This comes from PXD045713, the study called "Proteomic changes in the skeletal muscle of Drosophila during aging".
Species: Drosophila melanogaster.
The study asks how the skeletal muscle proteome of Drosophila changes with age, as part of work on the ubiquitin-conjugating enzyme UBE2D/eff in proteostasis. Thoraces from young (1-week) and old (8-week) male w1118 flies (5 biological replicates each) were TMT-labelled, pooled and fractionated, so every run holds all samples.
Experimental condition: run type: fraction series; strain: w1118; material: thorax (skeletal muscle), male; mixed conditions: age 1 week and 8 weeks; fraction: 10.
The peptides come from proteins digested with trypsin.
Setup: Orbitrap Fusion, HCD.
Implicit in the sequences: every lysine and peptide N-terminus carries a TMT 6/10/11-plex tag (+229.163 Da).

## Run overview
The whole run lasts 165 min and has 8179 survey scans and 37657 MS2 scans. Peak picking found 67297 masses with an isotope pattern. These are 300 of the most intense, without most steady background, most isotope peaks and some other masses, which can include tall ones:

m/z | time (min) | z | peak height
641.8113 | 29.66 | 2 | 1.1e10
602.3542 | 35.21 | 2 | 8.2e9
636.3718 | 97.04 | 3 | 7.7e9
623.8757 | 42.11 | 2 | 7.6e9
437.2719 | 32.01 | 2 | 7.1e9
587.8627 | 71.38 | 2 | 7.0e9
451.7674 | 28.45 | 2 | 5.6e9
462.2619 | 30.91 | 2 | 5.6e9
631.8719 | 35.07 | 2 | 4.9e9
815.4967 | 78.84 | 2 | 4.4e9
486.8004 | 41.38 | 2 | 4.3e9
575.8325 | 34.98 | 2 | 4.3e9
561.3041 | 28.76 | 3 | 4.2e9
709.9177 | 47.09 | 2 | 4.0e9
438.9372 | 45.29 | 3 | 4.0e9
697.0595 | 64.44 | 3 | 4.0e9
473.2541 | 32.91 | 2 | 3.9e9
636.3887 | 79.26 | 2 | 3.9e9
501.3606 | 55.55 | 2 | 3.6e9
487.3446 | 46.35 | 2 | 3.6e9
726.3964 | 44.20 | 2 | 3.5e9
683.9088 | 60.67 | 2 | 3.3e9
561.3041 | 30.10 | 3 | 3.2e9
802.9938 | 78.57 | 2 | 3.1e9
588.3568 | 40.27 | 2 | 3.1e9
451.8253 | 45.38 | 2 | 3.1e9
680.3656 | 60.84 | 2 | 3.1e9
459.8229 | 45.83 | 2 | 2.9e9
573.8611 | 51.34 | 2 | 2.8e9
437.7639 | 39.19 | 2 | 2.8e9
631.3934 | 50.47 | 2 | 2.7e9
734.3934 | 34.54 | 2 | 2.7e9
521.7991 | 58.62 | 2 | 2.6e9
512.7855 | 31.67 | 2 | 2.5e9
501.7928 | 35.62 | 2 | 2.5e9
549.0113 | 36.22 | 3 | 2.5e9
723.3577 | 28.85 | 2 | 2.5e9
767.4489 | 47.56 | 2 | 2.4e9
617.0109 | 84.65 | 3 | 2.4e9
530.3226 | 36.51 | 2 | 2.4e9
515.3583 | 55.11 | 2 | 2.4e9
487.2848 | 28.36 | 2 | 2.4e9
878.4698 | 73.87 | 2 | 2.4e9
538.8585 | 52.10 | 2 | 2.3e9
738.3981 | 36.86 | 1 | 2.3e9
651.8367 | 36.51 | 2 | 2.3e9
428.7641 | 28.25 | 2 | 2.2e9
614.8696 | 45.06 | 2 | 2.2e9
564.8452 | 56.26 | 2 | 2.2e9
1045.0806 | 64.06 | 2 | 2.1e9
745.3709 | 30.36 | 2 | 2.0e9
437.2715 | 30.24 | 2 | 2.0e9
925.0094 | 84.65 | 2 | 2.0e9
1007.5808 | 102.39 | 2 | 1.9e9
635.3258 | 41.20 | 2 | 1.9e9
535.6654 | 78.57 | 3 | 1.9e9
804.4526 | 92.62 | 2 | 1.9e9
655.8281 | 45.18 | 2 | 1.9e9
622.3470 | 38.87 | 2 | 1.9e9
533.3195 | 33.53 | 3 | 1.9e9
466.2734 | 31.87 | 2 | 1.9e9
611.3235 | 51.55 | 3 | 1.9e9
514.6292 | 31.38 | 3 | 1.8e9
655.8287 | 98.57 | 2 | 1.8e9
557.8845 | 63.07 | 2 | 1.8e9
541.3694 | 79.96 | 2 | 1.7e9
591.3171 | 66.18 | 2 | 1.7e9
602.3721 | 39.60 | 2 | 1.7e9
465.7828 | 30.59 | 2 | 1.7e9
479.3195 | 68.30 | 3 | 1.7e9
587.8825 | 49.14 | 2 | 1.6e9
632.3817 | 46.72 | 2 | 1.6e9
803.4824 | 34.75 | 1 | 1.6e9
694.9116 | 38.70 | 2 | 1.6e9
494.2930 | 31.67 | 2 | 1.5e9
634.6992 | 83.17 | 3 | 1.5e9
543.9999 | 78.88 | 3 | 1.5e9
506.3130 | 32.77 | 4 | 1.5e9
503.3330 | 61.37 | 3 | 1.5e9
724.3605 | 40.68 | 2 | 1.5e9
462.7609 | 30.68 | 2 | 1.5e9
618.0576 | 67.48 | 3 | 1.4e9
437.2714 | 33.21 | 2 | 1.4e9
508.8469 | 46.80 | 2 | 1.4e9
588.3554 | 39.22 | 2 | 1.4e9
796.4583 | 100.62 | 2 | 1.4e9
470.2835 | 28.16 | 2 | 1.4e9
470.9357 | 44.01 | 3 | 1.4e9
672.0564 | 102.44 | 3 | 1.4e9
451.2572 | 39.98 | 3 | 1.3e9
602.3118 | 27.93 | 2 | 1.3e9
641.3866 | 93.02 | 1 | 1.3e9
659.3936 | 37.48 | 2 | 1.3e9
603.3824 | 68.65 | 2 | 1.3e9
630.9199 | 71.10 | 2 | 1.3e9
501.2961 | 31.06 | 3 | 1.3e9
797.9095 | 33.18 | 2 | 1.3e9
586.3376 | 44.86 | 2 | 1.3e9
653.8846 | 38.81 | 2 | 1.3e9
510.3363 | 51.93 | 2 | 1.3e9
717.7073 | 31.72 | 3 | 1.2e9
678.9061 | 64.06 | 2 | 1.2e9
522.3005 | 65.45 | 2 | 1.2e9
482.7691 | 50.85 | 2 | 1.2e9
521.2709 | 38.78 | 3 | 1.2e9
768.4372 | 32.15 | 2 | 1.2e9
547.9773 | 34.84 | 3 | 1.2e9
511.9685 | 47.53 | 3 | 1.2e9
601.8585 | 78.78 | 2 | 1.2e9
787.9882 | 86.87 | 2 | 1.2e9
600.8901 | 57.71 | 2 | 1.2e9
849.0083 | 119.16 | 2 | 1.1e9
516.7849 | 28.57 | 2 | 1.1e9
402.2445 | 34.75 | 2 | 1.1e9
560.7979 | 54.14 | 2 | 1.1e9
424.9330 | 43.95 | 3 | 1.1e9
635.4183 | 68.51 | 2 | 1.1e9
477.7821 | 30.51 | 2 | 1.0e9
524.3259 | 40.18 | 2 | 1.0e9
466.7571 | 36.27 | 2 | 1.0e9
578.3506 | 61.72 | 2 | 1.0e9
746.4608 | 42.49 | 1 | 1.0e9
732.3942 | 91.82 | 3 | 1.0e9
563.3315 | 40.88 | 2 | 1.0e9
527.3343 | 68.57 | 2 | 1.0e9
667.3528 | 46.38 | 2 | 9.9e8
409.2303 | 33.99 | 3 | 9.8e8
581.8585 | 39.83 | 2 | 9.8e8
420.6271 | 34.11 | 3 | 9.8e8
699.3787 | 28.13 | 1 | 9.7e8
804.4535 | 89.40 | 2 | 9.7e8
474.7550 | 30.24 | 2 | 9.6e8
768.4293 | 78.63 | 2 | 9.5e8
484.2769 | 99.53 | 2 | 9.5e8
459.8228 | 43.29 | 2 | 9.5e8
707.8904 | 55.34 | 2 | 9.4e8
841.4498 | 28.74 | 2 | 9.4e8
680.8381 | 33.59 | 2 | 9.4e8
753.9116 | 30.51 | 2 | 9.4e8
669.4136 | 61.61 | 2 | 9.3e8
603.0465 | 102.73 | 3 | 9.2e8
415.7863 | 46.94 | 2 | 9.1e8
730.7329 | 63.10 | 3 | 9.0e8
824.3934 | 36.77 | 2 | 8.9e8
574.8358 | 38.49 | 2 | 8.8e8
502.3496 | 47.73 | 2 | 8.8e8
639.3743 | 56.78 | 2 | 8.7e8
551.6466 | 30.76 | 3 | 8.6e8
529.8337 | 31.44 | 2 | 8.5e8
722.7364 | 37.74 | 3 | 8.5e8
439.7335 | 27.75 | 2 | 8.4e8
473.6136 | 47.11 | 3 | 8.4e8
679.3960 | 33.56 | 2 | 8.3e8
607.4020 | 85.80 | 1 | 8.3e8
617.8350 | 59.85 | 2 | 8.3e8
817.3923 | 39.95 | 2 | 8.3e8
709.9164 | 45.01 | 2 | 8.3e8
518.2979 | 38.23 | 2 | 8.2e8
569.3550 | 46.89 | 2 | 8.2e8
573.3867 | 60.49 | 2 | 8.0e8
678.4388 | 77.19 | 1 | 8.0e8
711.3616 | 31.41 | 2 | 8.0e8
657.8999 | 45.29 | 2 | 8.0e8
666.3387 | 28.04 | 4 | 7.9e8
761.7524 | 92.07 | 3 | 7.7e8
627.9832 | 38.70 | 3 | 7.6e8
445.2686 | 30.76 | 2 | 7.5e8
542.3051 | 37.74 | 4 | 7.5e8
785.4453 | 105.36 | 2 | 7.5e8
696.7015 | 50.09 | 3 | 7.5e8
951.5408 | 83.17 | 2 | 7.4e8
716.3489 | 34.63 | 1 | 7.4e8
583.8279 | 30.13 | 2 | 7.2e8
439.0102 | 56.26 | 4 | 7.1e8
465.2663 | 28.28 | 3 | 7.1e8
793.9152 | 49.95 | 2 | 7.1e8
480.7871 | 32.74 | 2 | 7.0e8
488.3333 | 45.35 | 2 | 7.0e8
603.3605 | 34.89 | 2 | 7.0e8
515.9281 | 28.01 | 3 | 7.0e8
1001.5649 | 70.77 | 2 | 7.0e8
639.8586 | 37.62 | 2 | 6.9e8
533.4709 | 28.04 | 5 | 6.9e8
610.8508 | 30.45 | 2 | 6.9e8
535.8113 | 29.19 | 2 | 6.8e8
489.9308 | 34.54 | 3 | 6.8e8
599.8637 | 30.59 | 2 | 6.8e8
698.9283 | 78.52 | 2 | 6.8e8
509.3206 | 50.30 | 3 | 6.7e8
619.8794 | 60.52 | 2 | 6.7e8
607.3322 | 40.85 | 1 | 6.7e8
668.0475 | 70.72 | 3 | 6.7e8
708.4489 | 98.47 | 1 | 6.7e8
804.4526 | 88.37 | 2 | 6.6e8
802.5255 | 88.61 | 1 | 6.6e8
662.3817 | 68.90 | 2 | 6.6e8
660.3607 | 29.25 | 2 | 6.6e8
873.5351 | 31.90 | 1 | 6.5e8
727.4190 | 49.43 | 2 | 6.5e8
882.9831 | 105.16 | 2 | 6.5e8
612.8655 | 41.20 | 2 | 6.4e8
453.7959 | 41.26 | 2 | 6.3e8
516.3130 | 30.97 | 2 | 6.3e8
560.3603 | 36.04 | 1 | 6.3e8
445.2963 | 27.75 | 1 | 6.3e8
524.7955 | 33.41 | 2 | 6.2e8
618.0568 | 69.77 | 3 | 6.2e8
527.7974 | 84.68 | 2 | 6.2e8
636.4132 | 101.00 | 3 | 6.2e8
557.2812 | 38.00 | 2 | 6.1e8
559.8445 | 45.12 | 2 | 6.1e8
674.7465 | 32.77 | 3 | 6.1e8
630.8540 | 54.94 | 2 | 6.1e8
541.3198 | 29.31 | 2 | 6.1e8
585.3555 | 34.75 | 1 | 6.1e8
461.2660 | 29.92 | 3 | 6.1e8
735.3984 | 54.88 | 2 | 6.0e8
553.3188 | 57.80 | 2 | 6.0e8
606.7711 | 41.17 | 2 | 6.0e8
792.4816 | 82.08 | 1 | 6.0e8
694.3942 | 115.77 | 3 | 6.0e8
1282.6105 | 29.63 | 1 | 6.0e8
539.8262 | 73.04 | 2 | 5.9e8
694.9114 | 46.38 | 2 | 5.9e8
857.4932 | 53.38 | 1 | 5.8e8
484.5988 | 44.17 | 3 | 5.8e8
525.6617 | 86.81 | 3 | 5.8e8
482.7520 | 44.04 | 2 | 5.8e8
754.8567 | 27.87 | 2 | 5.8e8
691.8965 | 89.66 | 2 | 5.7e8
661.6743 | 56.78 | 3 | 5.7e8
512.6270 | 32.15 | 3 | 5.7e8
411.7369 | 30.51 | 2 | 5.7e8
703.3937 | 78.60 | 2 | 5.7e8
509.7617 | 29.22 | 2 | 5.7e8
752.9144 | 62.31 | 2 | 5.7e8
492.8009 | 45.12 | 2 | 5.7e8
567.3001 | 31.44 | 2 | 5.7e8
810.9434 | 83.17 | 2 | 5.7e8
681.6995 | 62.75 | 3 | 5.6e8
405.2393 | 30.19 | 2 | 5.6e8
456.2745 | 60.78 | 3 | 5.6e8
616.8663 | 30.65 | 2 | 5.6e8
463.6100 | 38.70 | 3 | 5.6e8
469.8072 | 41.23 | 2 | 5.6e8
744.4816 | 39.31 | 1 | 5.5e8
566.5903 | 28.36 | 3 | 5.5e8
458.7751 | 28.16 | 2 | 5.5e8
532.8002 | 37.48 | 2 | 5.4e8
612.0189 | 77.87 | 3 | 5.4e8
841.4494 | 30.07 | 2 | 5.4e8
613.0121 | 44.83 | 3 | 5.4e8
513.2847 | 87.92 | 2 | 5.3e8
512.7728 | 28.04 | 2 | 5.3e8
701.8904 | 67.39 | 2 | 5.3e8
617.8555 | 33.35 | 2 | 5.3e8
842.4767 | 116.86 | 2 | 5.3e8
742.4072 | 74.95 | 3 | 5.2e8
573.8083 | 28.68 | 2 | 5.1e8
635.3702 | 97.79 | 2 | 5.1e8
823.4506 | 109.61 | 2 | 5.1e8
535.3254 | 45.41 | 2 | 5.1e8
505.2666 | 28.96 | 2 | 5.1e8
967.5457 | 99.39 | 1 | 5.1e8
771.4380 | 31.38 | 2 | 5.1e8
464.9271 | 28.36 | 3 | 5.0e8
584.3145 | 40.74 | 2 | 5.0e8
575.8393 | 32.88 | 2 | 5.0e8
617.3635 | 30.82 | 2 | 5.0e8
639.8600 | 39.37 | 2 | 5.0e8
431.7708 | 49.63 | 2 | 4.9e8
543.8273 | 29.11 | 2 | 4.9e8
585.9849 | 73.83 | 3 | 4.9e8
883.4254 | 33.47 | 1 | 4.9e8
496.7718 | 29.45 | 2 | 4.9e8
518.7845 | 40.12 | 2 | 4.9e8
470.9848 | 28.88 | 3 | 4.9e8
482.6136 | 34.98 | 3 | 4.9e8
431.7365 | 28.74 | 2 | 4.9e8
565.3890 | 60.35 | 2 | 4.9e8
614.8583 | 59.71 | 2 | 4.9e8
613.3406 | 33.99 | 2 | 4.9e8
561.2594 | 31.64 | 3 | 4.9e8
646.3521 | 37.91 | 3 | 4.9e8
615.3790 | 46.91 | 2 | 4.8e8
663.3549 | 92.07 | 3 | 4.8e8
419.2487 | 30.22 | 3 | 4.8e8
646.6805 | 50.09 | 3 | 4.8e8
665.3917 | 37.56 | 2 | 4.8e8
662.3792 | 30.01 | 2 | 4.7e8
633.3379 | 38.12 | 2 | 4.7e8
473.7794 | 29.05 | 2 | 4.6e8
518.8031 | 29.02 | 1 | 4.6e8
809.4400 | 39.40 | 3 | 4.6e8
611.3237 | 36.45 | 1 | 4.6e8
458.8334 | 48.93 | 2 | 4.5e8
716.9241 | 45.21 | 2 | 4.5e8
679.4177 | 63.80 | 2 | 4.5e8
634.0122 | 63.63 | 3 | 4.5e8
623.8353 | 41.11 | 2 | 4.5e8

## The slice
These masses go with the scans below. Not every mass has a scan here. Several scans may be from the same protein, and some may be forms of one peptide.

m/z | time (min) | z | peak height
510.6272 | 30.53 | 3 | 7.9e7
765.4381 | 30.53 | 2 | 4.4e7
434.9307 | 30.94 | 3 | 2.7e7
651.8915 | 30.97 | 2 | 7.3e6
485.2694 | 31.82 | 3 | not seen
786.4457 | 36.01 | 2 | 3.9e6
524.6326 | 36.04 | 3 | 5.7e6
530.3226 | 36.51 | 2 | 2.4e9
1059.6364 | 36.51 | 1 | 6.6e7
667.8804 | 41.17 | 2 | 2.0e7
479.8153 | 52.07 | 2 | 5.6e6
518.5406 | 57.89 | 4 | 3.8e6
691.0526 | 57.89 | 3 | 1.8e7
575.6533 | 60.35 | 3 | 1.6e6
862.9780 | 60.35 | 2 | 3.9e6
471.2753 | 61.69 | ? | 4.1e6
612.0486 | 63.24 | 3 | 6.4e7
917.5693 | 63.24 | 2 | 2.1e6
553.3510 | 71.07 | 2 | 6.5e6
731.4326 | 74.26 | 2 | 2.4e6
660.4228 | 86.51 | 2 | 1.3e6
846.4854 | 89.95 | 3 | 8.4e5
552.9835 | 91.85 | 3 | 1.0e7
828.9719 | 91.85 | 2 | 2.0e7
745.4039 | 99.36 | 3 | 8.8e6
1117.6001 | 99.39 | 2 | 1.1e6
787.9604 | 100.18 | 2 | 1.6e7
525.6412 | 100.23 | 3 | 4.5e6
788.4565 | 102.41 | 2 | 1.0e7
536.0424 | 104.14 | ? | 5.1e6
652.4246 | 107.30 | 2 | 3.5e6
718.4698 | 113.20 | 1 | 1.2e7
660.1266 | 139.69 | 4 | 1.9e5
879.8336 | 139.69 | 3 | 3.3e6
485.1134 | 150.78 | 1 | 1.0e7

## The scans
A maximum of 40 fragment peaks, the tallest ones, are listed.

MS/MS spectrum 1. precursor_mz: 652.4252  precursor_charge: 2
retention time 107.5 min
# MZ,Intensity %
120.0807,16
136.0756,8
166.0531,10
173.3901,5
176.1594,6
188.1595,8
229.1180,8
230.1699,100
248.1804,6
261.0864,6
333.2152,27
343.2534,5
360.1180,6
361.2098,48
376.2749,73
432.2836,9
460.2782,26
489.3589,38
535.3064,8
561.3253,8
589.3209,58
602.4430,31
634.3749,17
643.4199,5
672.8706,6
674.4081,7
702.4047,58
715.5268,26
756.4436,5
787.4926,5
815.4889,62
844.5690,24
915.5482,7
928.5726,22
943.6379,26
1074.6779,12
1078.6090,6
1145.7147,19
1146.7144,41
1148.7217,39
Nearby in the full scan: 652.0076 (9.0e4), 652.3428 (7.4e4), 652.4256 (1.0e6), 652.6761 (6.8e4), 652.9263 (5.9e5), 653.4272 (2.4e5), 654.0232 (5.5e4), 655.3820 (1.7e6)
Sequence: MVELLIK
Est. probability: 90%
Explained peaks: 230.17 -> tag ion, 376.27 -> y1, 815.49 -> b5, 589.32 -> b3, 702.40 -> b4, 361.21 -> b1, 489.36 -> y2, 602.44 -> y3, 333.22 -> a1, 943.64 -> y6, 715.53 -> y4, 460.28 -> b2, 844.57 -> y5, 928.57 -> b6, 432.28 -> a2, 561.33 -> a3, 229.12 -> int VE, 674.41 -> a4, 787.49 -> a5, 643.42 -> prec-18^2+

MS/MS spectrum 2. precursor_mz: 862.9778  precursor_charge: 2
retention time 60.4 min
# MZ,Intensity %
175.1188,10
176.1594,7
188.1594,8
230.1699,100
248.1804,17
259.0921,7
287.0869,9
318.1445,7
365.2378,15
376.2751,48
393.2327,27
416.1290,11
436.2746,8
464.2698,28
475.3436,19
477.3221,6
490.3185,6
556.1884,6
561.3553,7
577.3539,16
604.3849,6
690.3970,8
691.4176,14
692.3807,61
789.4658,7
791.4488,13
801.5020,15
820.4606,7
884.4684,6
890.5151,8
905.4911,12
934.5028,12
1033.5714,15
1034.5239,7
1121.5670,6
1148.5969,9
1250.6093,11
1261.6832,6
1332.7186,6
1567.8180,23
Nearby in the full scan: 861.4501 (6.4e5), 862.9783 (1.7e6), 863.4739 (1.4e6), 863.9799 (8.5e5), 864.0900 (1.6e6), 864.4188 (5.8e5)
Sequence: YALDVNESEVK
Est. probability: 99%
Explained peaks: 230.17 -> tag ion, 692.38 -> b4, 376.28 -> y1, 464.27 -> b2, 393.23 -> b1, 475.34 -> y2, 577.35 -> b3, 1033.57 -> y7, 365.24 -> a1, 691.42 -> y4, 791.45 -> b5, 905.49 -> b6, 934.50 -> y6, 1250.61 -> b9, 1148.60 -> y8, 436.27 -> a2, 820.46 -> y5, 604.38 -> y3, 1332.72 -> y10, 1261.68 -> y9, 1121.57 -> b8

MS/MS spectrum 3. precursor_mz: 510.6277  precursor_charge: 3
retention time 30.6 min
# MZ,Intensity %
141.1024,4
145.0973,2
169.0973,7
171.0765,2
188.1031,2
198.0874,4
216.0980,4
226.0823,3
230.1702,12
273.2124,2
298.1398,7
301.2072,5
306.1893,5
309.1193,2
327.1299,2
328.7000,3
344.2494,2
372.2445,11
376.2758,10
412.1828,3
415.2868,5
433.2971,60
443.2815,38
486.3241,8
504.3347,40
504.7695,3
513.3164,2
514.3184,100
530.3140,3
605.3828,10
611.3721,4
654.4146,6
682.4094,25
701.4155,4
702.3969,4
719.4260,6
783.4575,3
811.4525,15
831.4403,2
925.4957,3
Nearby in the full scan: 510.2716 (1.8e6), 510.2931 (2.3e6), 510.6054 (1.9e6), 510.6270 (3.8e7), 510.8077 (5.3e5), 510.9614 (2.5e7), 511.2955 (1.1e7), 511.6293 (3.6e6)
Sequence: AAAAPAENTAGK
Est. probability: 99%
Explained peaks: 514.32 -> b4, 433.30 -> y2, 504.33 -> y3, 443.28 -> b3, 682.41 -> b6, 811.45 -> b7, 230.17 -> tag ion, 372.24 -> b2, 376.28 -> y1, 605.38 -> y4, 486.32 -> y3-18, 298.14 -> int PAE, 169.10 -> int AP, 719.43 -> y5, 654.41 -> a6, 301.21 -> b1, 415.29 -> a3, 611.37 -> b5, 701.42 -> y5-18, 702.40 -> y5-17, 216.10 -> int NT, 198.09 -> int NT-18, 141.10 -> int AP-28, 783.46 -> a7, 412.18 -> int PAEN, 925.50 -> b8, 344.25 -> a2, 831.44 -> y6-17, 273.21 -> a1, 188.10 -> int NT-28

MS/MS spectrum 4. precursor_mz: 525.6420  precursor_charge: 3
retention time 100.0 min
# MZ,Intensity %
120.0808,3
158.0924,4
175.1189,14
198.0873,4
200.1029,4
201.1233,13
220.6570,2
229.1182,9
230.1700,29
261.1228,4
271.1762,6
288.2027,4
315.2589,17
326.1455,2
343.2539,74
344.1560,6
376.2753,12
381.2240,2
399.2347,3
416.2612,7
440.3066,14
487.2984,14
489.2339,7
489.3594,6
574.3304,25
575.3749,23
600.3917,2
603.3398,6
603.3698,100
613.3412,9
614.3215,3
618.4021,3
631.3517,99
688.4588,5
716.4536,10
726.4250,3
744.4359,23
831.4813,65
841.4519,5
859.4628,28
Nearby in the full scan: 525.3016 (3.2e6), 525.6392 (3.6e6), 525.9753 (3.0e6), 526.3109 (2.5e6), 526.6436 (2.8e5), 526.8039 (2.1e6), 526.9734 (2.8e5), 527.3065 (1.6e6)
Sequence: LPYIDLGSAQIR
Est. probability: 99%
Explained peaks: 603.37 -> b3, 631.35 -> y6, 343.25 -> b1, 831.48 -> b5, 230.17 -> tag ion, 859.46 -> y8, 574.33 -> y5, 575.37 -> a3, 744.44 -> y7, 315.26 -> a1, 175.12 -> y1, 440.31 -> b2, 487.30 -> y4, 201.12 -> int ID-28, 716.45 -> b4, 229.12 -> int ID, 613.34 -> y6-18, 416.26 -> y3, 489.23 -> int PYID, 271.18 -> y2-17, 344.16 -> int GSAQ, 841.45 -> y8-18, 688.46 -> a4, 288.20 -> y2, 200.10 -> int AQ, 158.09 -> y1-17, 261.12 -> int PY, 399.23 -> y3-17, 614.32 -> y6-17, 726.43 -> y7-18

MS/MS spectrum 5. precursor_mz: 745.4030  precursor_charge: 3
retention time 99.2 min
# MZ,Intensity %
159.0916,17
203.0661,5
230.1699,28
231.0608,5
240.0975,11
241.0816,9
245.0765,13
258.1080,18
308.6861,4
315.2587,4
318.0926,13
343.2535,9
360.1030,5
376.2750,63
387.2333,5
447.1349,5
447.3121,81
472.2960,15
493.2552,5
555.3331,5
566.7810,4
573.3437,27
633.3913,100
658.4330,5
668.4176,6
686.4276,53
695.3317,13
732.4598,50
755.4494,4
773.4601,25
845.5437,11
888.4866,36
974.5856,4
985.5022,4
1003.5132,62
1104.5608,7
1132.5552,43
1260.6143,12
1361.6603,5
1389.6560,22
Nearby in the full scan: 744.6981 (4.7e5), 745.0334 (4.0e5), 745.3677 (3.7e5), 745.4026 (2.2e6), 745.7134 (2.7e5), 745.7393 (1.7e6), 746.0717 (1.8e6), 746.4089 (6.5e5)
Sequence: IETLSDDEQEIVWAK
Est. probability: 99%
Explained peaks: 633.39 -> y3, 447.31 -> y2, 376.28 -> y1, 1003.51 -> b7, 686.43 -> b4, 732.46 -> y4, 1132.56 -> b8, 888.49 -> b6, 230.17 -> tag ion, 573.34 -> b3, 773.46 -> b5, 1389.66 -> b10, 258.11 -> int EQ, 159.09 -> imm. W, 472.30 -> b2, 245.08 -> int DE, 318.09 -> int SDD, 1260.61 -> b9, 240.10 -> int EQ-18, 845.54 -> y5, 343.25 -> b1, 1104.56 -> a8, 668.42 -> b4-18, 555.33 -> b3-18, 360.10 -> int DDE, 447.13 -> int SDDE, 203.07 -> int SD, 231.06 -> int DD, 1361.66 -> a10, 658.43 -> a4, 315.26 -> a1, 985.50 -> b7-18, 308.69 -> y3-17^2+, 755.45 -> b5-18, 974.59 -> y6

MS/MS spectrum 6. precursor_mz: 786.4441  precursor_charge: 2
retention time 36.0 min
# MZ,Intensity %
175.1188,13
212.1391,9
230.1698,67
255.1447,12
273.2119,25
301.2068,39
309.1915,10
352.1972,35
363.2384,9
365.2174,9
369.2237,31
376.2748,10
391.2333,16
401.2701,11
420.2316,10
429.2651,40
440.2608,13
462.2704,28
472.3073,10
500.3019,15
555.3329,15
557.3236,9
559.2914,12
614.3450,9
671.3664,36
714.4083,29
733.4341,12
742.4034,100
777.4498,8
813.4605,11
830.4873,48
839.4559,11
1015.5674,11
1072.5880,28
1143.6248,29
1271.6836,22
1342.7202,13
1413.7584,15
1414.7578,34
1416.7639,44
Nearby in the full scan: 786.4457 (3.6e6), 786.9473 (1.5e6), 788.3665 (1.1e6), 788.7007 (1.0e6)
Sequence: AQAGGGAPPPVAPPR
Est. probability: 99%
Explained peaks: 742.40 -> b7, 230.17 -> tag ion, 830.49 -> y8, 429.27 -> b2, 301.21 -> b1, 671.37 -> b6, 352.20 -> y3-17, 369.22 -> y3, 714.41 -> a7, 1143.62 -> y13, 1072.59 -> y12, 462.27 -> int PPPVA, 273.21 -> a1, 1271.68 -> y14, 391.23 -> int PPPV, 500.30 -> b3, 175.12 -> y1, 440.26 -> y4, 255.14 -> y2-17, 733.43 -> y7, 813.46 -> y8-17, 401.27 -> a2, 1015.57 -> y11, 839.46 -> b8, 472.31 -> a3, 365.22 -> int PPVA, 614.35 -> b5, 557.32 -> b4

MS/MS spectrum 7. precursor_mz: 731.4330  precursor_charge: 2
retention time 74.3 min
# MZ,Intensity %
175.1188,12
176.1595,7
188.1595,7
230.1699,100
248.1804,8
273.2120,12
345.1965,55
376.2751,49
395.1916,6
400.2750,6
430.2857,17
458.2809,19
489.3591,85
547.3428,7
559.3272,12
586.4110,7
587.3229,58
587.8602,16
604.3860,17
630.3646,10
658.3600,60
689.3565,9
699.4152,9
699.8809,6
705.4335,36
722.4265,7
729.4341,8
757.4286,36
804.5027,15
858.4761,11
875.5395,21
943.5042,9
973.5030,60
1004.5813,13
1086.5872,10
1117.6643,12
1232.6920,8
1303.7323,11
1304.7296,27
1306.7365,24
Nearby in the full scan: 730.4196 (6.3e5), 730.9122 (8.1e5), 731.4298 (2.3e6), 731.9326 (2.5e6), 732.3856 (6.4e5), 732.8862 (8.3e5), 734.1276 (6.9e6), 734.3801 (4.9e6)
Sequence: DLEAVTDLK
Est. probability: 99%
Explained peaks: 230.17 -> tag ion, 489.36 -> y2, 973.50 -> b7, 658.36 -> b4, 587.32 -> b3, 345.20 -> b1, 376.28 -> y1, 757.43 -> b5, 705.43 -> y4, 875.54 -> y6, 458.28 -> b2, 604.39 -> y3, 430.29 -> a2, 804.50 -> y5, 1004.58 -> y7, 1117.66 -> y8, 858.48 -> b6, 1086.59 -> b8, 630.36 -> a4, 729.43 -> a5, 722.43 -> prec-18^2+

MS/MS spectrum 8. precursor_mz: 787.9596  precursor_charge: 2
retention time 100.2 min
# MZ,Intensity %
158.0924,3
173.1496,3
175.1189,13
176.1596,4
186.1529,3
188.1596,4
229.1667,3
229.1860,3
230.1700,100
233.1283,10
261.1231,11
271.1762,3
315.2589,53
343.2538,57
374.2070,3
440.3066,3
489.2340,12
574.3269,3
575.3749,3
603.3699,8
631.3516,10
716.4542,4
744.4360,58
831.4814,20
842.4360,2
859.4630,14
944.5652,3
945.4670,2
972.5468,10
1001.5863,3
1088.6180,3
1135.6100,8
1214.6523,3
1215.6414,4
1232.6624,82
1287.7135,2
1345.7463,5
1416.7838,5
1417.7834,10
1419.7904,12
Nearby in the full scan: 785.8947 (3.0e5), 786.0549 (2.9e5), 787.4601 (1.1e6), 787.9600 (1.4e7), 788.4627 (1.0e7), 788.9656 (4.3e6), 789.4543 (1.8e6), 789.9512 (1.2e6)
Same neutral mass as scan 4, in a different charge state and at about the same time. Recurring here: scan 4's b3, b4, b5, y1, y5, y6, y7 and y8.
Sequence: LPYIDLGSAQIR
Est. probability: 99%
Explained peaks: 230.17 -> tag ion, 1232.66 -> y11, 744.44 -> y7, 343.25 -> b1, 315.26 -> a1, 831.48 -> b5, 859.46 -> y8, 175.12 -> y1, 489.23 -> int PYID, 261.12 -> int PY, 972.55 -> y9, 233.13 -> int PY-28, 631.35 -> y6, 1135.61 -> y10, 603.37 -> b3, 716.45 -> b4, 1215.64 -> y11-17, 271.18 -> y2-17, 574.33 -> y5, 1214.65 -> y11-18, 575.37 -> a3, 944.57 -> b6, 374.21 -> int PYI, 158.09 -> y1-17, 1088.62 -> b8, 1001.59 -> b7, 440.31 -> b2, 842.44 -> y8-17, 1287.71 -> b10

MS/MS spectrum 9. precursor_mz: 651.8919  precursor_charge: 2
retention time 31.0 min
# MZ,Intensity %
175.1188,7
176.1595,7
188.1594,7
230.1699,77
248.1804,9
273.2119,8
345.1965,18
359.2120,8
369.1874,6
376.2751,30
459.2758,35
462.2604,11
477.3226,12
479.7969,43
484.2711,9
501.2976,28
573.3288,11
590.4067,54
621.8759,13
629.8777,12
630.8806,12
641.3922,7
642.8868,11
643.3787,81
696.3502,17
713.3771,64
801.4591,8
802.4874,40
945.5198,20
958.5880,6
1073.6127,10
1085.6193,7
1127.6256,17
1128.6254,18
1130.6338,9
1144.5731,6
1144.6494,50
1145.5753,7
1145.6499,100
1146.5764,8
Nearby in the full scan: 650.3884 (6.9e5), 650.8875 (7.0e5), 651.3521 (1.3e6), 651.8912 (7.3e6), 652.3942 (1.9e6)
Sequence: DRPDLTK
Est. probability: 95%
Explained peaks: 643.38 -> prec-17^2+, 230.17 -> tag ion, 713.38 -> b4, 590.41 -> y3, 479.80 -> y6^2+, 802.49 -> y5, 376.28 -> y1, 501.30 -> b2, 345.20 -> b1, 696.35 -> b4-17, 477.32 -> y2, 642.89 -> prec-18^2+, 484.27 -> b2-17, 369.19 -> int RPD, 958.59 -> y6

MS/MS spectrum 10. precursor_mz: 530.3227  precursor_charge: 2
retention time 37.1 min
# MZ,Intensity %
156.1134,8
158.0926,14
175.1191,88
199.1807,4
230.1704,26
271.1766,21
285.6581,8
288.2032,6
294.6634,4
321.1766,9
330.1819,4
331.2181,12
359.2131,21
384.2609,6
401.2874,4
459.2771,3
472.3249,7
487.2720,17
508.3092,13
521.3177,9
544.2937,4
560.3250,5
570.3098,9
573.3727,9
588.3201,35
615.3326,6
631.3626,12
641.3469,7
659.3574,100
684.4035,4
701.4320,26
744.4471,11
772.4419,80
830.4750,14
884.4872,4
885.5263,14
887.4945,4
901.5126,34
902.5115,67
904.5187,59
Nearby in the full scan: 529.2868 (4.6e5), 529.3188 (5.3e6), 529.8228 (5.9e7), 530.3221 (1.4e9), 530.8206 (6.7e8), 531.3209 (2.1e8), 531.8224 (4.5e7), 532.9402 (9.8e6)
Sequence: EQTALLR
Est. probability: 99%
Explained peaks: 659.36 -> b4, 175.12 -> y1, 772.44 -> b5, 588.32 -> b3, 701.43 -> y6, 230.17 -> tag ion, 271.18 -> y2-17, 359.21 -> b1, 487.27 -> b2, 158.09 -> y1-17, 885.53 -> b6, 331.22 -> a1, 631.36 -> a4, 744.45 -> a5, 573.37 -> y5, 521.32 -> prec-18^2+, 570.31 -> b3-18, 641.35 -> b4-18, 472.32 -> y4, 384.26 -> y3-17, 288.20 -> y2, 560.33 -> a3, 684.40 -> y6-17, 401.29 -> y3, 459.28 -> a2

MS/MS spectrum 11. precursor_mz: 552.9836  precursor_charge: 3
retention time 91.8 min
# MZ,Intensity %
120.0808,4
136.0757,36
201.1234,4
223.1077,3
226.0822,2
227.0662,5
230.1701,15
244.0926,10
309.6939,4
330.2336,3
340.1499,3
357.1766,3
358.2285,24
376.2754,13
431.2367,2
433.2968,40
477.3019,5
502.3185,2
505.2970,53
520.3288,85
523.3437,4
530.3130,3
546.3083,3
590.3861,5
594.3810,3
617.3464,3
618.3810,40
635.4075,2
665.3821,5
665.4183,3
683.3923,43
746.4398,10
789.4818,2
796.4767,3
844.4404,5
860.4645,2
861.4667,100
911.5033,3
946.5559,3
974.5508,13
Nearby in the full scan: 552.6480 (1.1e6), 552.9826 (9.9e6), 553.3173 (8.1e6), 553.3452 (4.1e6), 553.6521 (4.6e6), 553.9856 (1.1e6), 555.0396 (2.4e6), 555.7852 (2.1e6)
Sequence: QFLQDLYSGK
Est. probability: 99%
Explained peaks: 861.47 -> b5, 520.33 -> y3, 505.30 -> b2, 683.39 -> y4, 433.30 -> y2, 618.38 -> b3, 136.08 -> imm. Y, 358.23 -> b1, 230.17 -> tag ion, 974.55 -> b6, 376.28 -> y1, 244.09 -> int QD, 746.44 -> b4, 477.30 -> a2, 665.38 -> y4-18, 590.39 -> a3, 844.44 -> b5-17, 120.08 -> imm. F, 946.56 -> a6, 911.50 -> y6, 330.23 -> a1, 796.48 -> y5, 357.18 -> int LQD, 502.32 -> y3-18

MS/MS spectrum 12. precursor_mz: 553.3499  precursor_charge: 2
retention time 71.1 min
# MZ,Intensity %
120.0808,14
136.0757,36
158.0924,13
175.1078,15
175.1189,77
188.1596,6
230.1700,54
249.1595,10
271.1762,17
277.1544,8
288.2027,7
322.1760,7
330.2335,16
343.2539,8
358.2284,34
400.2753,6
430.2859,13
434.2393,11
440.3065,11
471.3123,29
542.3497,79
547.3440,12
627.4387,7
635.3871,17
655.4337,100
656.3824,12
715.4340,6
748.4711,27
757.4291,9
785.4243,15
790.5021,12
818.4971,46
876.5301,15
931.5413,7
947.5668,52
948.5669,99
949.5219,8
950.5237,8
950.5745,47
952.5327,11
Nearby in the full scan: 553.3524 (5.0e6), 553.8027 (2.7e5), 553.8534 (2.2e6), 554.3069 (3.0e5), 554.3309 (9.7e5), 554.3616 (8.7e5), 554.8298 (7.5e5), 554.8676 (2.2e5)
Sequence: QLALYLR
Est. probability: 99%
Explained peaks: 655.43 -> b4, 542.35 -> b3, 175.12 -> y1, 230.17 -> tag ion, 818.50 -> b5, 136.08 -> imm. Y, 358.23 -> b1, 471.31 -> b2, 748.47 -> y6, 271.18 -> y2-17, 635.39 -> y5, 330.23 -> a1, 158.09 -> y1-17, 790.50 -> a5, 434.24 -> y3-17, 249.16 -> int LY-28, 277.15 -> int LY, 627.44 -> a4, 288.20 -> y2

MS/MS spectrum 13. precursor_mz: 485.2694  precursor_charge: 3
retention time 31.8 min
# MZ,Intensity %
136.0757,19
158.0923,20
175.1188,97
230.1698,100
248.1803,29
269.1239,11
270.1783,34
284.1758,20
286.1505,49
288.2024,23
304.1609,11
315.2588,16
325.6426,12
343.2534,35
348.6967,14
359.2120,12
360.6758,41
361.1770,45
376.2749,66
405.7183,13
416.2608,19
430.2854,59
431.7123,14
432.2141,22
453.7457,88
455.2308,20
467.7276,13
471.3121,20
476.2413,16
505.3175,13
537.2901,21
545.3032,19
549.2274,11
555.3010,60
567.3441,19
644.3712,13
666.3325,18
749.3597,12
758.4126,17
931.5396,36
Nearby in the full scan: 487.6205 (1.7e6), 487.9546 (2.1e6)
Sequence: LSHENVELQR
Est. probability: 99%
Explained peaks: 230.17 -> tag ion, 175.12 -> y1, 430.29 -> b2, 286.15 -> y2-17, 343.25 -> b1, 158.09 -> y1-17, 284.18 -> b3^2+, 416.26 -> y3, 567.34 -> b3, 545.30 -> y4, 758.41 -> y6, 315.26 -> a1, 348.70 -> b4^2+, 644.37 -> y5, 405.72 -> b5^2+

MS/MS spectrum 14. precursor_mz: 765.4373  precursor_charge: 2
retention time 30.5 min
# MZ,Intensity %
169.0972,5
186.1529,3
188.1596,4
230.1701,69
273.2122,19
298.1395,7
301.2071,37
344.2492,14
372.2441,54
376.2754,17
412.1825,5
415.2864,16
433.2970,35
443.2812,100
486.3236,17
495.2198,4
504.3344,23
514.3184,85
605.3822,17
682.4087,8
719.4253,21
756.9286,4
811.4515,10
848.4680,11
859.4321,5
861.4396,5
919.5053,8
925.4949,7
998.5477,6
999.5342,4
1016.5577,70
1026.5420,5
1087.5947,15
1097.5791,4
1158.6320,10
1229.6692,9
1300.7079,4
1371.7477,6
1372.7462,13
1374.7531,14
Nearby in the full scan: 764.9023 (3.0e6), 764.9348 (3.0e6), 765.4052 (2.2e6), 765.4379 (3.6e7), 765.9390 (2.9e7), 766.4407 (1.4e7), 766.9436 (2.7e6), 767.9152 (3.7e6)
The same neutral mass as scan 3, in a different charge state and at about the same time. Recurring here: scan 3's b6, b7, b8, y1, y2, y3, y4 and y5.
Sequence: AAAAPAENTAGK
Est. probability: 99%
Explained peaks: 443.28 -> b3, 514.32 -> b4, 1016.56 -> y8, 230.17 -> tag ion, 372.24 -> b2, 301.21 -> b1, 433.30 -> y2, 504.33 -> y3, 719.43 -> y5, 273.21 -> a1, 605.38 -> y4, 376.28 -> y1, 486.32 -> y3-18, 415.29 -> a3, 1087.59 -> y9, 344.25 -> a2, 848.47 -> y6, 811.45 -> b7, 1158.63 -> y10, 1229.67 -> y11, 919.51 -> y7, 682.41 -> b6, 925.49 -> b8, 298.14 -> int PAE, 998.55 -> y8-18, 412.18 -> int PAEN, 1026.54 -> b9, 169.10 -> int AP, 999.53 -> y8-17, 756.93 -> prec-17^2+, 1097.58 -> b10

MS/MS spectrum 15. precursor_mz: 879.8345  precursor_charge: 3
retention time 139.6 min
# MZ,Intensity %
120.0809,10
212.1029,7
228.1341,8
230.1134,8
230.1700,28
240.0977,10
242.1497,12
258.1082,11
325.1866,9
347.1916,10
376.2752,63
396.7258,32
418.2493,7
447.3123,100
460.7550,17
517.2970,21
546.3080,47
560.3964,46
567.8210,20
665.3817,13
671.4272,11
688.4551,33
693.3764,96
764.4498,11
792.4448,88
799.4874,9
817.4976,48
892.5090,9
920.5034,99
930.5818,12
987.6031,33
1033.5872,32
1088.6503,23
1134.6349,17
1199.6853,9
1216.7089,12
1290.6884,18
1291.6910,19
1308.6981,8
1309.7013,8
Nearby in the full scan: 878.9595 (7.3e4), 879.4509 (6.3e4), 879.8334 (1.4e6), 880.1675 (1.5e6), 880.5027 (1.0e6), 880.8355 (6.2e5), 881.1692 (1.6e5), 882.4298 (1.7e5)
Sequence: TSQFVQLTSSIQTGIEQLAK
Est. probability: 99%
Explained peaks: 447.31 -> y2, 920.50 -> b6, 693.38 -> b4, 792.44 -> b5, 376.28 -> y1, 817.50 -> y5, 546.31 -> b3, 560.40 -> y3, 987.60 -> y7, 688.46 -> y4, 1033.59 -> b7, 230.17 -> tag ion, 1088.65 -> y8, 1291.69 -> b10-18 13C, 1290.69 -> b10-18, 1134.63 -> b8, 665.38 -> a4, 1216.71 -> y9, 242.15 -> int QL, 930.58 -> y6, 764.45 -> a5, 258.11 -> int EQ, 671.43 -> y4-17, 240.10 -> int EQ-18, 120.08 -> imm. F, 892.51 -> a6, 1199.69 -> y9-17, 799.49 -> y5-18, 228.13 -> int VQ, 230.11 -> int QT, 1309.70 -> b10 13C, 1308.70 -> b10, 418.25 -> b2, 212.10 -> int QT-18

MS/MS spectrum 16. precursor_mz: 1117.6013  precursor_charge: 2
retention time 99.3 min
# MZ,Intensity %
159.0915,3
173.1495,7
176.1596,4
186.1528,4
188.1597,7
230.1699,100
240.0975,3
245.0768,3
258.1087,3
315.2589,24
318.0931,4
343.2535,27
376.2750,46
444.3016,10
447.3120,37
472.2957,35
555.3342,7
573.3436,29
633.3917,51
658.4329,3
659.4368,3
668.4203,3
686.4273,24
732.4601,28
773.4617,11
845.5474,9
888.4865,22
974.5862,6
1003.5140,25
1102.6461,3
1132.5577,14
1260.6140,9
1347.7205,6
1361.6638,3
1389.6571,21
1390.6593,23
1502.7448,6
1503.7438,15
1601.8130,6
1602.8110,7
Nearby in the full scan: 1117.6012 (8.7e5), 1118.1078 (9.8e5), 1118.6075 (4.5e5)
The same neutral mass as scan 5, at another charge and at about the same time. The peaks in common include that scan's b9, b10, y1, y2, y3, y4, y5 and y6.
Sequence: IETLSDDEQEIVWAK
Est. probability: 99%
Explained peaks: 230.17 -> tag ion, 633.39 -> y3, 376.28 -> y1, 447.31 -> y2, 472.30 -> b2, 573.34 -> b3, 732.46 -> y4, 343.25 -> b1, 1003.51 -> b7, 686.43 -> b4, 315.26 -> a1, 1390.66 -> b10 13C, 888.49 -> b6, 1389.66 -> b10, 1132.56 -> b8, 773.46 -> b5, 444.30 -> a2, 1260.61 -> b9, 845.55 -> y5, 1602.81 -> b12 13C, 555.33 -> b3-18, 1601.81 -> b12, 974.59 -> y6, 1502.74 -> b11, 318.09 -> int SDD, 1361.66 -> a10, 258.11 -> int EQ, 240.10 -> int EQ-18, 668.42 -> b4-18, 159.09 -> imm. W, 1102.65 -> y7, 658.43 -> a4, 245.08 -> int DE

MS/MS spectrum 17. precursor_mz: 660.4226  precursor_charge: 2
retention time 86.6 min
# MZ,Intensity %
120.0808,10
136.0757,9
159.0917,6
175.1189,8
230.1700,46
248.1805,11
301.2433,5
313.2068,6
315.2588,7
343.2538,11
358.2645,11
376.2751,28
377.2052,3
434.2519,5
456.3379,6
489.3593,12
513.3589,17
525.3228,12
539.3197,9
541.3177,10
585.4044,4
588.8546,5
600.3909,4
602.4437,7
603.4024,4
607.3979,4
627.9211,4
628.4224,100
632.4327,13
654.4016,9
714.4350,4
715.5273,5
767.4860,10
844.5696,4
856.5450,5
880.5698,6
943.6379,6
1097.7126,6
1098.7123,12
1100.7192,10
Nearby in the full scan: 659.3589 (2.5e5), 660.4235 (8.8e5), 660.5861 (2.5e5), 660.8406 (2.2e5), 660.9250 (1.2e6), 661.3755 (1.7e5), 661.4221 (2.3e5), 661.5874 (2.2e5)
Against scan 1, the neutral mass is about 15.99 Da heavier. The peaks in common include that scan's y1, y2, y3, y4, y5 and y6. Moved by the same mass: scan 1's b1 to 377.21.
Sequence: M[Oxidation]VELLIK
Est. probability: 95%
Explained peaks: 628.42 -> prec-64^2+, 230.17 -> tag ion, 376.28 -> y1, 489.36 -> y2, 358.26 -> y4^2+, 767.49 -> b5-64, 541.32 -> b3-64, 654.40 -> b4-64, 602.44 -> y3, 943.64 -> y6, 880.57 -> b6-64, 715.53 -> y4, 844.57 -> y5, 377.21 -> b1

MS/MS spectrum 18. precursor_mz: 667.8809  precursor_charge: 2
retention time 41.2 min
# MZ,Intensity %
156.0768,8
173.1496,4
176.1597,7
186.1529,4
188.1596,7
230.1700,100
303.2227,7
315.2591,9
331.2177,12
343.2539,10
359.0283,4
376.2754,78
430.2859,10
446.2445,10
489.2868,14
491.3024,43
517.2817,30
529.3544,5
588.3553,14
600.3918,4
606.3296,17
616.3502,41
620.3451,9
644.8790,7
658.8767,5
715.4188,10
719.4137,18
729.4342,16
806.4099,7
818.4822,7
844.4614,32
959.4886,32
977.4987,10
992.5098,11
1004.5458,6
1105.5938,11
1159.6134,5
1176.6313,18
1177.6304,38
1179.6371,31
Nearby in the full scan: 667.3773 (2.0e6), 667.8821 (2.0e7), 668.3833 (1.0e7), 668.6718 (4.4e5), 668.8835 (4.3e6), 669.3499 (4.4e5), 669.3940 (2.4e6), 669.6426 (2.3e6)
Sequence: ISVADEDK
Est. probability: 99%
Explained peaks: 230.17 -> tag ion, 376.28 -> y1, 491.30 -> y2, 959.49 -> b7, 844.46 -> b6, 992.51 -> y7, 715.42 -> b5, 430.29 -> b2, 343.25 -> b1, 315.26 -> a1, 620.35 -> y3, 806.41 -> y5, 658.88 -> prec-18^2+, 529.35 -> b3, 600.39 -> b4

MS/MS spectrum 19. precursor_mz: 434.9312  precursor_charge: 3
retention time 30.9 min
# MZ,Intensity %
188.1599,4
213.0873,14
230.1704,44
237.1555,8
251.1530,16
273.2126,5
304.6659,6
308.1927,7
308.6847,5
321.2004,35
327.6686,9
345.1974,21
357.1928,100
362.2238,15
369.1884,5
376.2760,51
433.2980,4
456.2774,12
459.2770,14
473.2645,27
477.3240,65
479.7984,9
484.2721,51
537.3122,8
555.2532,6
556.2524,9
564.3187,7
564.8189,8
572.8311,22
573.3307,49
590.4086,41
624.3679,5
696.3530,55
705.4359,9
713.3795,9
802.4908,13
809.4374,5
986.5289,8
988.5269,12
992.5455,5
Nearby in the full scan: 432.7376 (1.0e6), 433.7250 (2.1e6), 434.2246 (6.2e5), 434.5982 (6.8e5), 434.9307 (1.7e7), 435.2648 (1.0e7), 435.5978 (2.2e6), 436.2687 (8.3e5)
Same neutral mass as scan 9, at another charge and at about the same time. Recurring here: scan 9's b1, b4, y1, y2, y3, y5 and y6^2+.
Sequence: DRPDLTK
Est. probability: 99%
Explained peaks: 357.19 -> b4^2+, 477.32 -> y2, 696.35 -> b4-17, 376.28 -> y1, 484.27 -> b2-17, 230.17 -> tag ion, 590.41 -> y3, 345.20 -> b1, 251.15 -> b2^2+, 213.09 -> int PD, 802.49 -> y5, 479.80 -> y6^2+, 705.44 -> y4, 713.38 -> b4, 809.44 -> b5-17, 369.19 -> int RPD

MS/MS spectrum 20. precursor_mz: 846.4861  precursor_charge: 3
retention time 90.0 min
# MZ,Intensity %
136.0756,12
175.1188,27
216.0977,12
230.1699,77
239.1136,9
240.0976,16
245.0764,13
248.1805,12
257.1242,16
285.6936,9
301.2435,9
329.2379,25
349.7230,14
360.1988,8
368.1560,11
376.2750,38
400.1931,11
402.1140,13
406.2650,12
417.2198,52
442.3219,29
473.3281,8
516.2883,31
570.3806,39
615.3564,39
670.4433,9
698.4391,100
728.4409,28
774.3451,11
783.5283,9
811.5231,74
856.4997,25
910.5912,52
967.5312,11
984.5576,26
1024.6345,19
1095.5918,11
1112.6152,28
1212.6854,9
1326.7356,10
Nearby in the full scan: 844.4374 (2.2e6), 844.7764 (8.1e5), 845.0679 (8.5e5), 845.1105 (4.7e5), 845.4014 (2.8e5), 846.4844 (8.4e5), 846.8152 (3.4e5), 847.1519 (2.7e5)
Sequence: VIQQIVNTSNVQQQIVVGGQR
Est. probability: 99%
Explained peaks: 698.44 -> b4, 230.17 -> tag ion, 811.52 -> b5, 417.22 -> y4, 910.59 -> b6, 570.38 -> b3, 615.36 -> y6, 516.29 -> y5, 442.32 -> b2, 728.44 -> y7, 1112.62 -> y10, 175.12 -> y1, 984.56 -> y9, 329.24 -> b1, 856.50 -> y8, 1024.63 -> b7, 257.12 -> int QQ, 216.10 -> int NT, 400.19 -> y4-17, 967.53 -> y9-17, 1095.59 -> y10-17, 783.53 -> a5, 301.24 -> a1, 670.44 -> a4, 360.20 -> y3

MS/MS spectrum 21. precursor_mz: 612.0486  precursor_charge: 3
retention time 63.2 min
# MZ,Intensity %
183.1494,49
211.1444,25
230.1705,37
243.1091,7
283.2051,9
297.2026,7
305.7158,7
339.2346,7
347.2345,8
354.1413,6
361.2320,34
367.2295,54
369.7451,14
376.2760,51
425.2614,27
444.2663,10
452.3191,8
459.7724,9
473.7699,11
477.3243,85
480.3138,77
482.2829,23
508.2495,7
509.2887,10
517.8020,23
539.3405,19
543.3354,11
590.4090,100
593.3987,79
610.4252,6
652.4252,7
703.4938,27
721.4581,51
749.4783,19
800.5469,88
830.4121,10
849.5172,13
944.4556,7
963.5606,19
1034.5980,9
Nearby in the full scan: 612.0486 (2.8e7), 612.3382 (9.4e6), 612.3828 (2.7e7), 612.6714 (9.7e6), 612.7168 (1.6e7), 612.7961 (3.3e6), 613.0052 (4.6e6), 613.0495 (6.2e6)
Sequence: HLLQQNAPILTK
Est. probability: 99%
Explained peaks: 590.41 -> y3, 800.55 -> y5, 477.32 -> y2, 593.40 -> b3, 480.31 -> b2, 367.23 -> b1, 376.28 -> y1, 721.46 -> b4, 183.15 -> int PI-28, 230.17 -> tag ion, 361.23 -> b4^2+, 425.26 -> b5^2+, 703.49 -> y4, 211.14 -> int PI, 517.80 -> b7^2+, 482.28 -> b6^2+, 963.56 -> b6, 849.52 -> b5, 473.77 -> b6-17^2+, 509.29 -> b7-17^2+, 1034.60 -> b7, 452.32 -> a2, 339.23 -> a1, 243.11 -> int QN, 297.20 -> b3^2+

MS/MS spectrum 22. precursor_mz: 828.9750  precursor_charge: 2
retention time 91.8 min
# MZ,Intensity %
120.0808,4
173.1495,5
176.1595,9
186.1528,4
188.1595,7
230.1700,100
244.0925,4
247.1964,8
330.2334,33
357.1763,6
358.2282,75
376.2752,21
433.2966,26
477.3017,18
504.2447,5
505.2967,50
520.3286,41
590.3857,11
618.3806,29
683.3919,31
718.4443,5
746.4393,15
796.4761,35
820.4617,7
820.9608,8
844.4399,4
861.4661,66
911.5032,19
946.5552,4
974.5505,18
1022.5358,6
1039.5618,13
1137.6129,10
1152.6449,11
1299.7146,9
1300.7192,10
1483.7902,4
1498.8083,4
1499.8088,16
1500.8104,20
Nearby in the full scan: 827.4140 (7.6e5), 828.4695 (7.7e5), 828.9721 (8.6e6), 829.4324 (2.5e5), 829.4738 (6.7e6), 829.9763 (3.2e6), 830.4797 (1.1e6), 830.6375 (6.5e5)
The same neutral mass as scan 11, at another charge and at about the same time. The peaks in common include that scan's b5, b6, y1, y2, y3, y4, y5 and y6.
Sequence: QFLQDLYSGK
Est. probability: 99%
Explained peaks: 230.17 -> tag ion, 358.23 -> b1, 861.47 -> b5, 505.30 -> b2, 520.33 -> y3, 796.48 -> y5, 330.23 -> a1, 683.39 -> y4, 618.38 -> b3, 433.30 -> y2, 376.28 -> y1, 911.50 -> y6, 477.30 -> a2, 974.55 -> b6, 746.44 -> b4, 1039.56 -> y7, 1152.64 -> y8, 590.39 -> a3, 1300.72 -> y9 13C, 1137.61 -> b7, 1299.71 -> y9, 820.96 -> prec-17^2+ 13C, 820.46 -> prec-17^2+, 1022.54 -> y7-17, 357.18 -> int LQD, 504.24 -> int FLQD, 718.44 -> a4, 244.09 -> int QD, 844.44 -> b5-17, 946.56 -> a6, 120.08 -> imm. F

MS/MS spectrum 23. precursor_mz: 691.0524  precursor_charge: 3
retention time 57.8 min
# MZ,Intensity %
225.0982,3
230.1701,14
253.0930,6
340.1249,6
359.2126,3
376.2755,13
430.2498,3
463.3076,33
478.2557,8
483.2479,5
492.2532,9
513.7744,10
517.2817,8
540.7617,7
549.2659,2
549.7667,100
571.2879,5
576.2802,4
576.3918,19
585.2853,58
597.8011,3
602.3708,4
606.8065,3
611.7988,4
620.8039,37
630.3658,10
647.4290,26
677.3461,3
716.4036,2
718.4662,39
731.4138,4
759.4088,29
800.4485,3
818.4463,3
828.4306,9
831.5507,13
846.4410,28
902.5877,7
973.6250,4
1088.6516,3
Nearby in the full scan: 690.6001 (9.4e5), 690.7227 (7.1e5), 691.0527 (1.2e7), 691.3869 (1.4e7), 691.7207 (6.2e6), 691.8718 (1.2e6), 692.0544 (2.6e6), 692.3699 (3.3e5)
Sequence: EASLESHDAAIAAISK
Est. probability: 99%
Explained peaks: 549.77 -> b8^2+, 585.29 -> b9^2+, 718.47 -> y5, 620.80 -> b10^2+, 463.31 -> y2, 759.41 -> b5, 846.44 -> b6, 647.43 -> y4, 576.39 -> y3, 230.17 -> tag ion, 376.28 -> y1, 831.55 -> y6, 630.37 -> b4, 492.25 -> b7^2+, 828.43 -> b6-18, 517.28 -> b3, 540.76 -> b8-18^2+, 902.59 -> y7, 340.12 -> int SHD, 253.09 -> int HD, 483.25 -> b7-18^2+, 973.63 -> y8, 576.28 -> b9-18^2+, 731.41 -> a5, 611.80 -> b10-18^2+, 602.37 -> a4, 677.35 -> b11^2+, 818.45 -> a6, 1088.65 -> y9, 359.21 -> b1, 225.10 -> int SH, 430.25 -> b2

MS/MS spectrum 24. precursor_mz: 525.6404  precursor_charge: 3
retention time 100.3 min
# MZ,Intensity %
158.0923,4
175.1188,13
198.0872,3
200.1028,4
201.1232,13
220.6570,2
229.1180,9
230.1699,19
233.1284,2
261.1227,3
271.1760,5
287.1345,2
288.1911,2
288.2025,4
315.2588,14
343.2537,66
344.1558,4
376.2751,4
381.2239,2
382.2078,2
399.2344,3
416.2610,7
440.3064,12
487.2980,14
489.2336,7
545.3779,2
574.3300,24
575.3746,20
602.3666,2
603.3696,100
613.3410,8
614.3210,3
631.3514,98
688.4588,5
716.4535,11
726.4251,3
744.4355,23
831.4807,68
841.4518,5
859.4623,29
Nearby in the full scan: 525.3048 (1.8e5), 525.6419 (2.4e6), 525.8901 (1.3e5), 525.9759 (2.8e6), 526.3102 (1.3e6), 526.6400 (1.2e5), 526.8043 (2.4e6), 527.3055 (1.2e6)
Same precursor as scan 4 and at about the same time. The peaks in common include scan 4's y1, y2, y3, y4, y5, y6, y7 and y8.
Sequence: LPYIDLGSAQIR
Est. probability: 99%
Explained peaks: 603.37 -> b3, 631.35 -> y6, 831.48 -> b5, 343.25 -> b1, 859.46 -> y8, 574.33 -> y5, 744.44 -> y7, 575.37 -> a3, 230.17 -> tag ion, 315.26 -> a1, 487.30 -> y4, 201.12 -> int ID-28, 175.12 -> y1, 440.31 -> b2, 716.45 -> b4, 229.12 -> int ID, 613.34 -> y6-18, 416.26 -> y3, 489.23 -> int PYID, 841.45 -> y8-18, 271.18 -> y2-17, 688.46 -> a4, 200.10 -> int AQ, 288.20 -> y2, 344.16 -> int GSAQ, 158.09 -> y1-17, 261.12 -> int PY, 614.32 -> y6-17, 399.23 -> y3-17, 726.43 -> y7-18, 233.13 -> int PY-28, 287.13 -> int SAQ

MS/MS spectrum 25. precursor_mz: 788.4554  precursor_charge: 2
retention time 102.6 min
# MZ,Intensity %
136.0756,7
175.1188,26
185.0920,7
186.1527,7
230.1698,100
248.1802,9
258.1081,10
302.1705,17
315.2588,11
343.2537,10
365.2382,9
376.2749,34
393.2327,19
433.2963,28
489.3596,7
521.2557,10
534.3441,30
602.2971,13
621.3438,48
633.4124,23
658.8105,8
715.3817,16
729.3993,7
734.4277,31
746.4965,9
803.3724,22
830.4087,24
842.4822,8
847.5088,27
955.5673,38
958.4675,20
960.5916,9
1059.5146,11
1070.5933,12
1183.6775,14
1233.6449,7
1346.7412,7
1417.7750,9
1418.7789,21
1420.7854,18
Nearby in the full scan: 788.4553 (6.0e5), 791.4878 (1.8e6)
Sequence: YLDLILNNNVR
Est. probability: 99%
Explained peaks: 230.17 -> tag ion, 621.34 -> b3, 955.57 -> y8, 734.43 -> b4, 847.51 -> b5, 175.12 -> y1, 393.23 -> b1, 1183.68 -> y10, 1070.59 -> y9, 960.59 -> b6, 365.24 -> a1, 842.48 -> y7, 136.08 -> imm. Y, 729.40 -> y6

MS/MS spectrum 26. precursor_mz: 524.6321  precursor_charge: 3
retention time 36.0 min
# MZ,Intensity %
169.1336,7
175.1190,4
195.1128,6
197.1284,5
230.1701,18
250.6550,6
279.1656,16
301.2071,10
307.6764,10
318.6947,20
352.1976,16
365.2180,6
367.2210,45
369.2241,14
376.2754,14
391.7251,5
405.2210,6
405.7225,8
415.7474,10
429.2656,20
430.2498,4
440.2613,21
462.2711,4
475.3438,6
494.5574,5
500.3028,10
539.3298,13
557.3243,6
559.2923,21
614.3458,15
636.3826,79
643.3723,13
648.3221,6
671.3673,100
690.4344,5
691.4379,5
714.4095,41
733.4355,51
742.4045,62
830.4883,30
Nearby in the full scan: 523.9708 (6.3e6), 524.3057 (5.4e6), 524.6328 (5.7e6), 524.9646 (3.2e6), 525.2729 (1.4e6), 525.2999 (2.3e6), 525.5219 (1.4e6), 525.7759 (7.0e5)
The same neutral mass as scan 6, in a different charge state and at about the same time. Shared peaks include scan 6's b5, b6, b7, y1, y3, y4, y7 and y8.
Sequence: AQAGGGAPPPVAPPR
Est. probability: 99%
Explained peaks: 671.37 -> b6, 636.38 -> y6, 742.40 -> b7, 733.44 -> y7, 367.22 -> y7^2+, 714.41 -> a7, 830.49 -> y8, 440.26 -> y4, 318.69 -> y6^2+, 429.27 -> b2, 230.17 -> tag ion, 352.20 -> y3-17, 614.35 -> b5, 369.22 -> y3, 539.33 -> y5, 643.37 -> a6, 500.30 -> b3, 415.75 -> y8^2+, 301.21 -> b1, 169.13 -> int PV-28, 557.32 -> b4, 365.22 -> int PPVA, 195.11 -> int PP, 197.13 -> int PV, 175.12 -> y1, 462.27 -> int PPPVA

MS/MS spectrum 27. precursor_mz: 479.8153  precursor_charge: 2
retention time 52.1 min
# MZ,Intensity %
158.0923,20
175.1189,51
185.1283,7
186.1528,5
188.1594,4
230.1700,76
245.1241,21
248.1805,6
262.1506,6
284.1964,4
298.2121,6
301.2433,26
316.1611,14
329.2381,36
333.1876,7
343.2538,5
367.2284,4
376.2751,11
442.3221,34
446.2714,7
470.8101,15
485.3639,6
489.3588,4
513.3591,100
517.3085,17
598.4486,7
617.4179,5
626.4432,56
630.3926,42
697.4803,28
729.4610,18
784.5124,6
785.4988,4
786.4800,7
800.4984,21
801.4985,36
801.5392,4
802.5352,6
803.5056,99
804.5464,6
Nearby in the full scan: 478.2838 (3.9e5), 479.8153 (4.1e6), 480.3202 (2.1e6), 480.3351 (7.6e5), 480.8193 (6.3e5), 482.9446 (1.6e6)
Sequence: VLAIASR
Est. probability: 99%
Explained peaks: 513.36 -> b3, 230.17 -> tag ion, 626.44 -> b4, 175.12 -> y1, 630.39 -> y6, 329.24 -> b1, 442.32 -> b2, 697.48 -> b5, 301.24 -> a1, 245.12 -> y2-17, 158.09 -> y1-17, 517.31 -> y5, 470.81 -> prec-18^2+, 316.16 -> y3-17, 185.13 -> int LA, 446.27 -> y4, 598.45 -> a4, 333.19 -> y3, 485.36 -> a3, 298.21 -> int LAI, 262.15 -> y2, 784.51 -> b6

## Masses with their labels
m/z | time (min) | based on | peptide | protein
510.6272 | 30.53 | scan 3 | AAAAPAENTAGK | Aats-lys-RC
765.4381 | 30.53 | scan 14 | AAAAPAENTAGK | Aats-lys-RC
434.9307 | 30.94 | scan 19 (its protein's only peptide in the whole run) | DRPDLTK | LD45607p (Q7KTG0) (rests on one peptide)
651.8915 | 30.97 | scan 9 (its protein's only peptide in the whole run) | DRPDLTK | LD45607p (Q7KTG0) (rests on one peptide)
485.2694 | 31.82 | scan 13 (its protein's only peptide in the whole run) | LSHENVELQR | GM130 (rests on one peptide)
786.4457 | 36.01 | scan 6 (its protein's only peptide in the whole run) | AQAGGGAPPPVAPPR | LUBEL (rests on one peptide)
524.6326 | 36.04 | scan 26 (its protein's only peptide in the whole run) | AQAGGGAPPPVAPPR | LUBEL (rests on one peptide)
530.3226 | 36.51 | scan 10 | EQTALLR | TpnC41C
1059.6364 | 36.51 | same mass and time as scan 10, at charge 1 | EQTALLR | TpnC41C
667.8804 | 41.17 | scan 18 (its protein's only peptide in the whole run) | ISVADEDK | HDAC3 (rests on one peptide)
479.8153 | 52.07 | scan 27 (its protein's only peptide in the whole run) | VLAIASR | mRpL14 (rests on one peptide)
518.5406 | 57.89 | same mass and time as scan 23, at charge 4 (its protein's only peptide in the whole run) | EASLESHDAAIAAISK | VhaAC45 (rests on one peptide)
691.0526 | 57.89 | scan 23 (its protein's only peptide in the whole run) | EASLESHDAAIAAISK | VhaAC45 (rests on one peptide)
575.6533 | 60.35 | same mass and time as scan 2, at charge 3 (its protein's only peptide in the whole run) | YALDVNESEVK | bb8 (rests on one peptide)
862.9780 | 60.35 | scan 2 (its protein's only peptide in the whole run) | YALDVNESEVK | bb8 (rests on one peptide)
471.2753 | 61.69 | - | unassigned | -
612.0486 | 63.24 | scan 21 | HLLQQNAPILTK | Ank
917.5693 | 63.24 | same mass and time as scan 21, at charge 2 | HLLQQNAPILTK | Ank
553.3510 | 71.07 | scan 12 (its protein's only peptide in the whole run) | QLALYLR | SD19372p (Q8MRW0) (rests on one peptide)
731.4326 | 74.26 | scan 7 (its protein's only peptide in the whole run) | DLEAVTDLK | JIL-1 (rests on one peptide)
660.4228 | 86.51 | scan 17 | M[Oxidation]VELLIK | Ank
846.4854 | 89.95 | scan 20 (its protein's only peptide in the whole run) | VIQQIVNTSNVQQQIVVGGQR | E(bx) (rests on one peptide)
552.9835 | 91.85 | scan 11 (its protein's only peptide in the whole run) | QFLQDLYSGK | ERp44 (rests on one peptide)
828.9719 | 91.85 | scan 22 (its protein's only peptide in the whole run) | QFLQDLYSGK | ERp44 (rests on one peptide)
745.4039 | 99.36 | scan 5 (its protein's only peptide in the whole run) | IETLSDDEQEIVWAK | plx (rests on one peptide)
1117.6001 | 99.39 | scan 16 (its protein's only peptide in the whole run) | IETLSDDEQEIVWAK | plx (rests on one peptide)
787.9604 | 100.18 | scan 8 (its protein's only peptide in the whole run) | LPYIDLGSAQIR | HL01515p (Q9VM11) (rests on one peptide)
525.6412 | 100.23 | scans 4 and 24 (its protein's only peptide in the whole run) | LPYIDLGSAQIR | HL01515p (Q9VM11) (rests on one peptide)
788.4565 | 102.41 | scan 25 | YLDLILNNNVR | Aats-lys-RC
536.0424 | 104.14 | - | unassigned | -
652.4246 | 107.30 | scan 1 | MVELLIK | Ank
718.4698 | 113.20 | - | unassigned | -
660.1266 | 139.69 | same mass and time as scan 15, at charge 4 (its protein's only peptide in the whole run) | TSQFVQLTSSIQTGIEQLAK | Syx8 (rests on one peptide)
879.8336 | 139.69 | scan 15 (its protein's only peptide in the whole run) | TSQFVQLTSSIQTGIEQLAK | Syx8 (rests on one peptide)
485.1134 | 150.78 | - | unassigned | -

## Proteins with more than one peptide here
- Scans 1, 17 and 21: 2 peptides of Ankyrin (Ank, Q24241). These scans cover residues 318-329 and 414-420 of its 1549 residues.
- Scans 3, 14 and 25: 2 peptides of Lysine--tRNA ligase (Aats-lys-RC, G7H7Z0). These scans cover residues 63-74 and 247-257 of its 607 residues.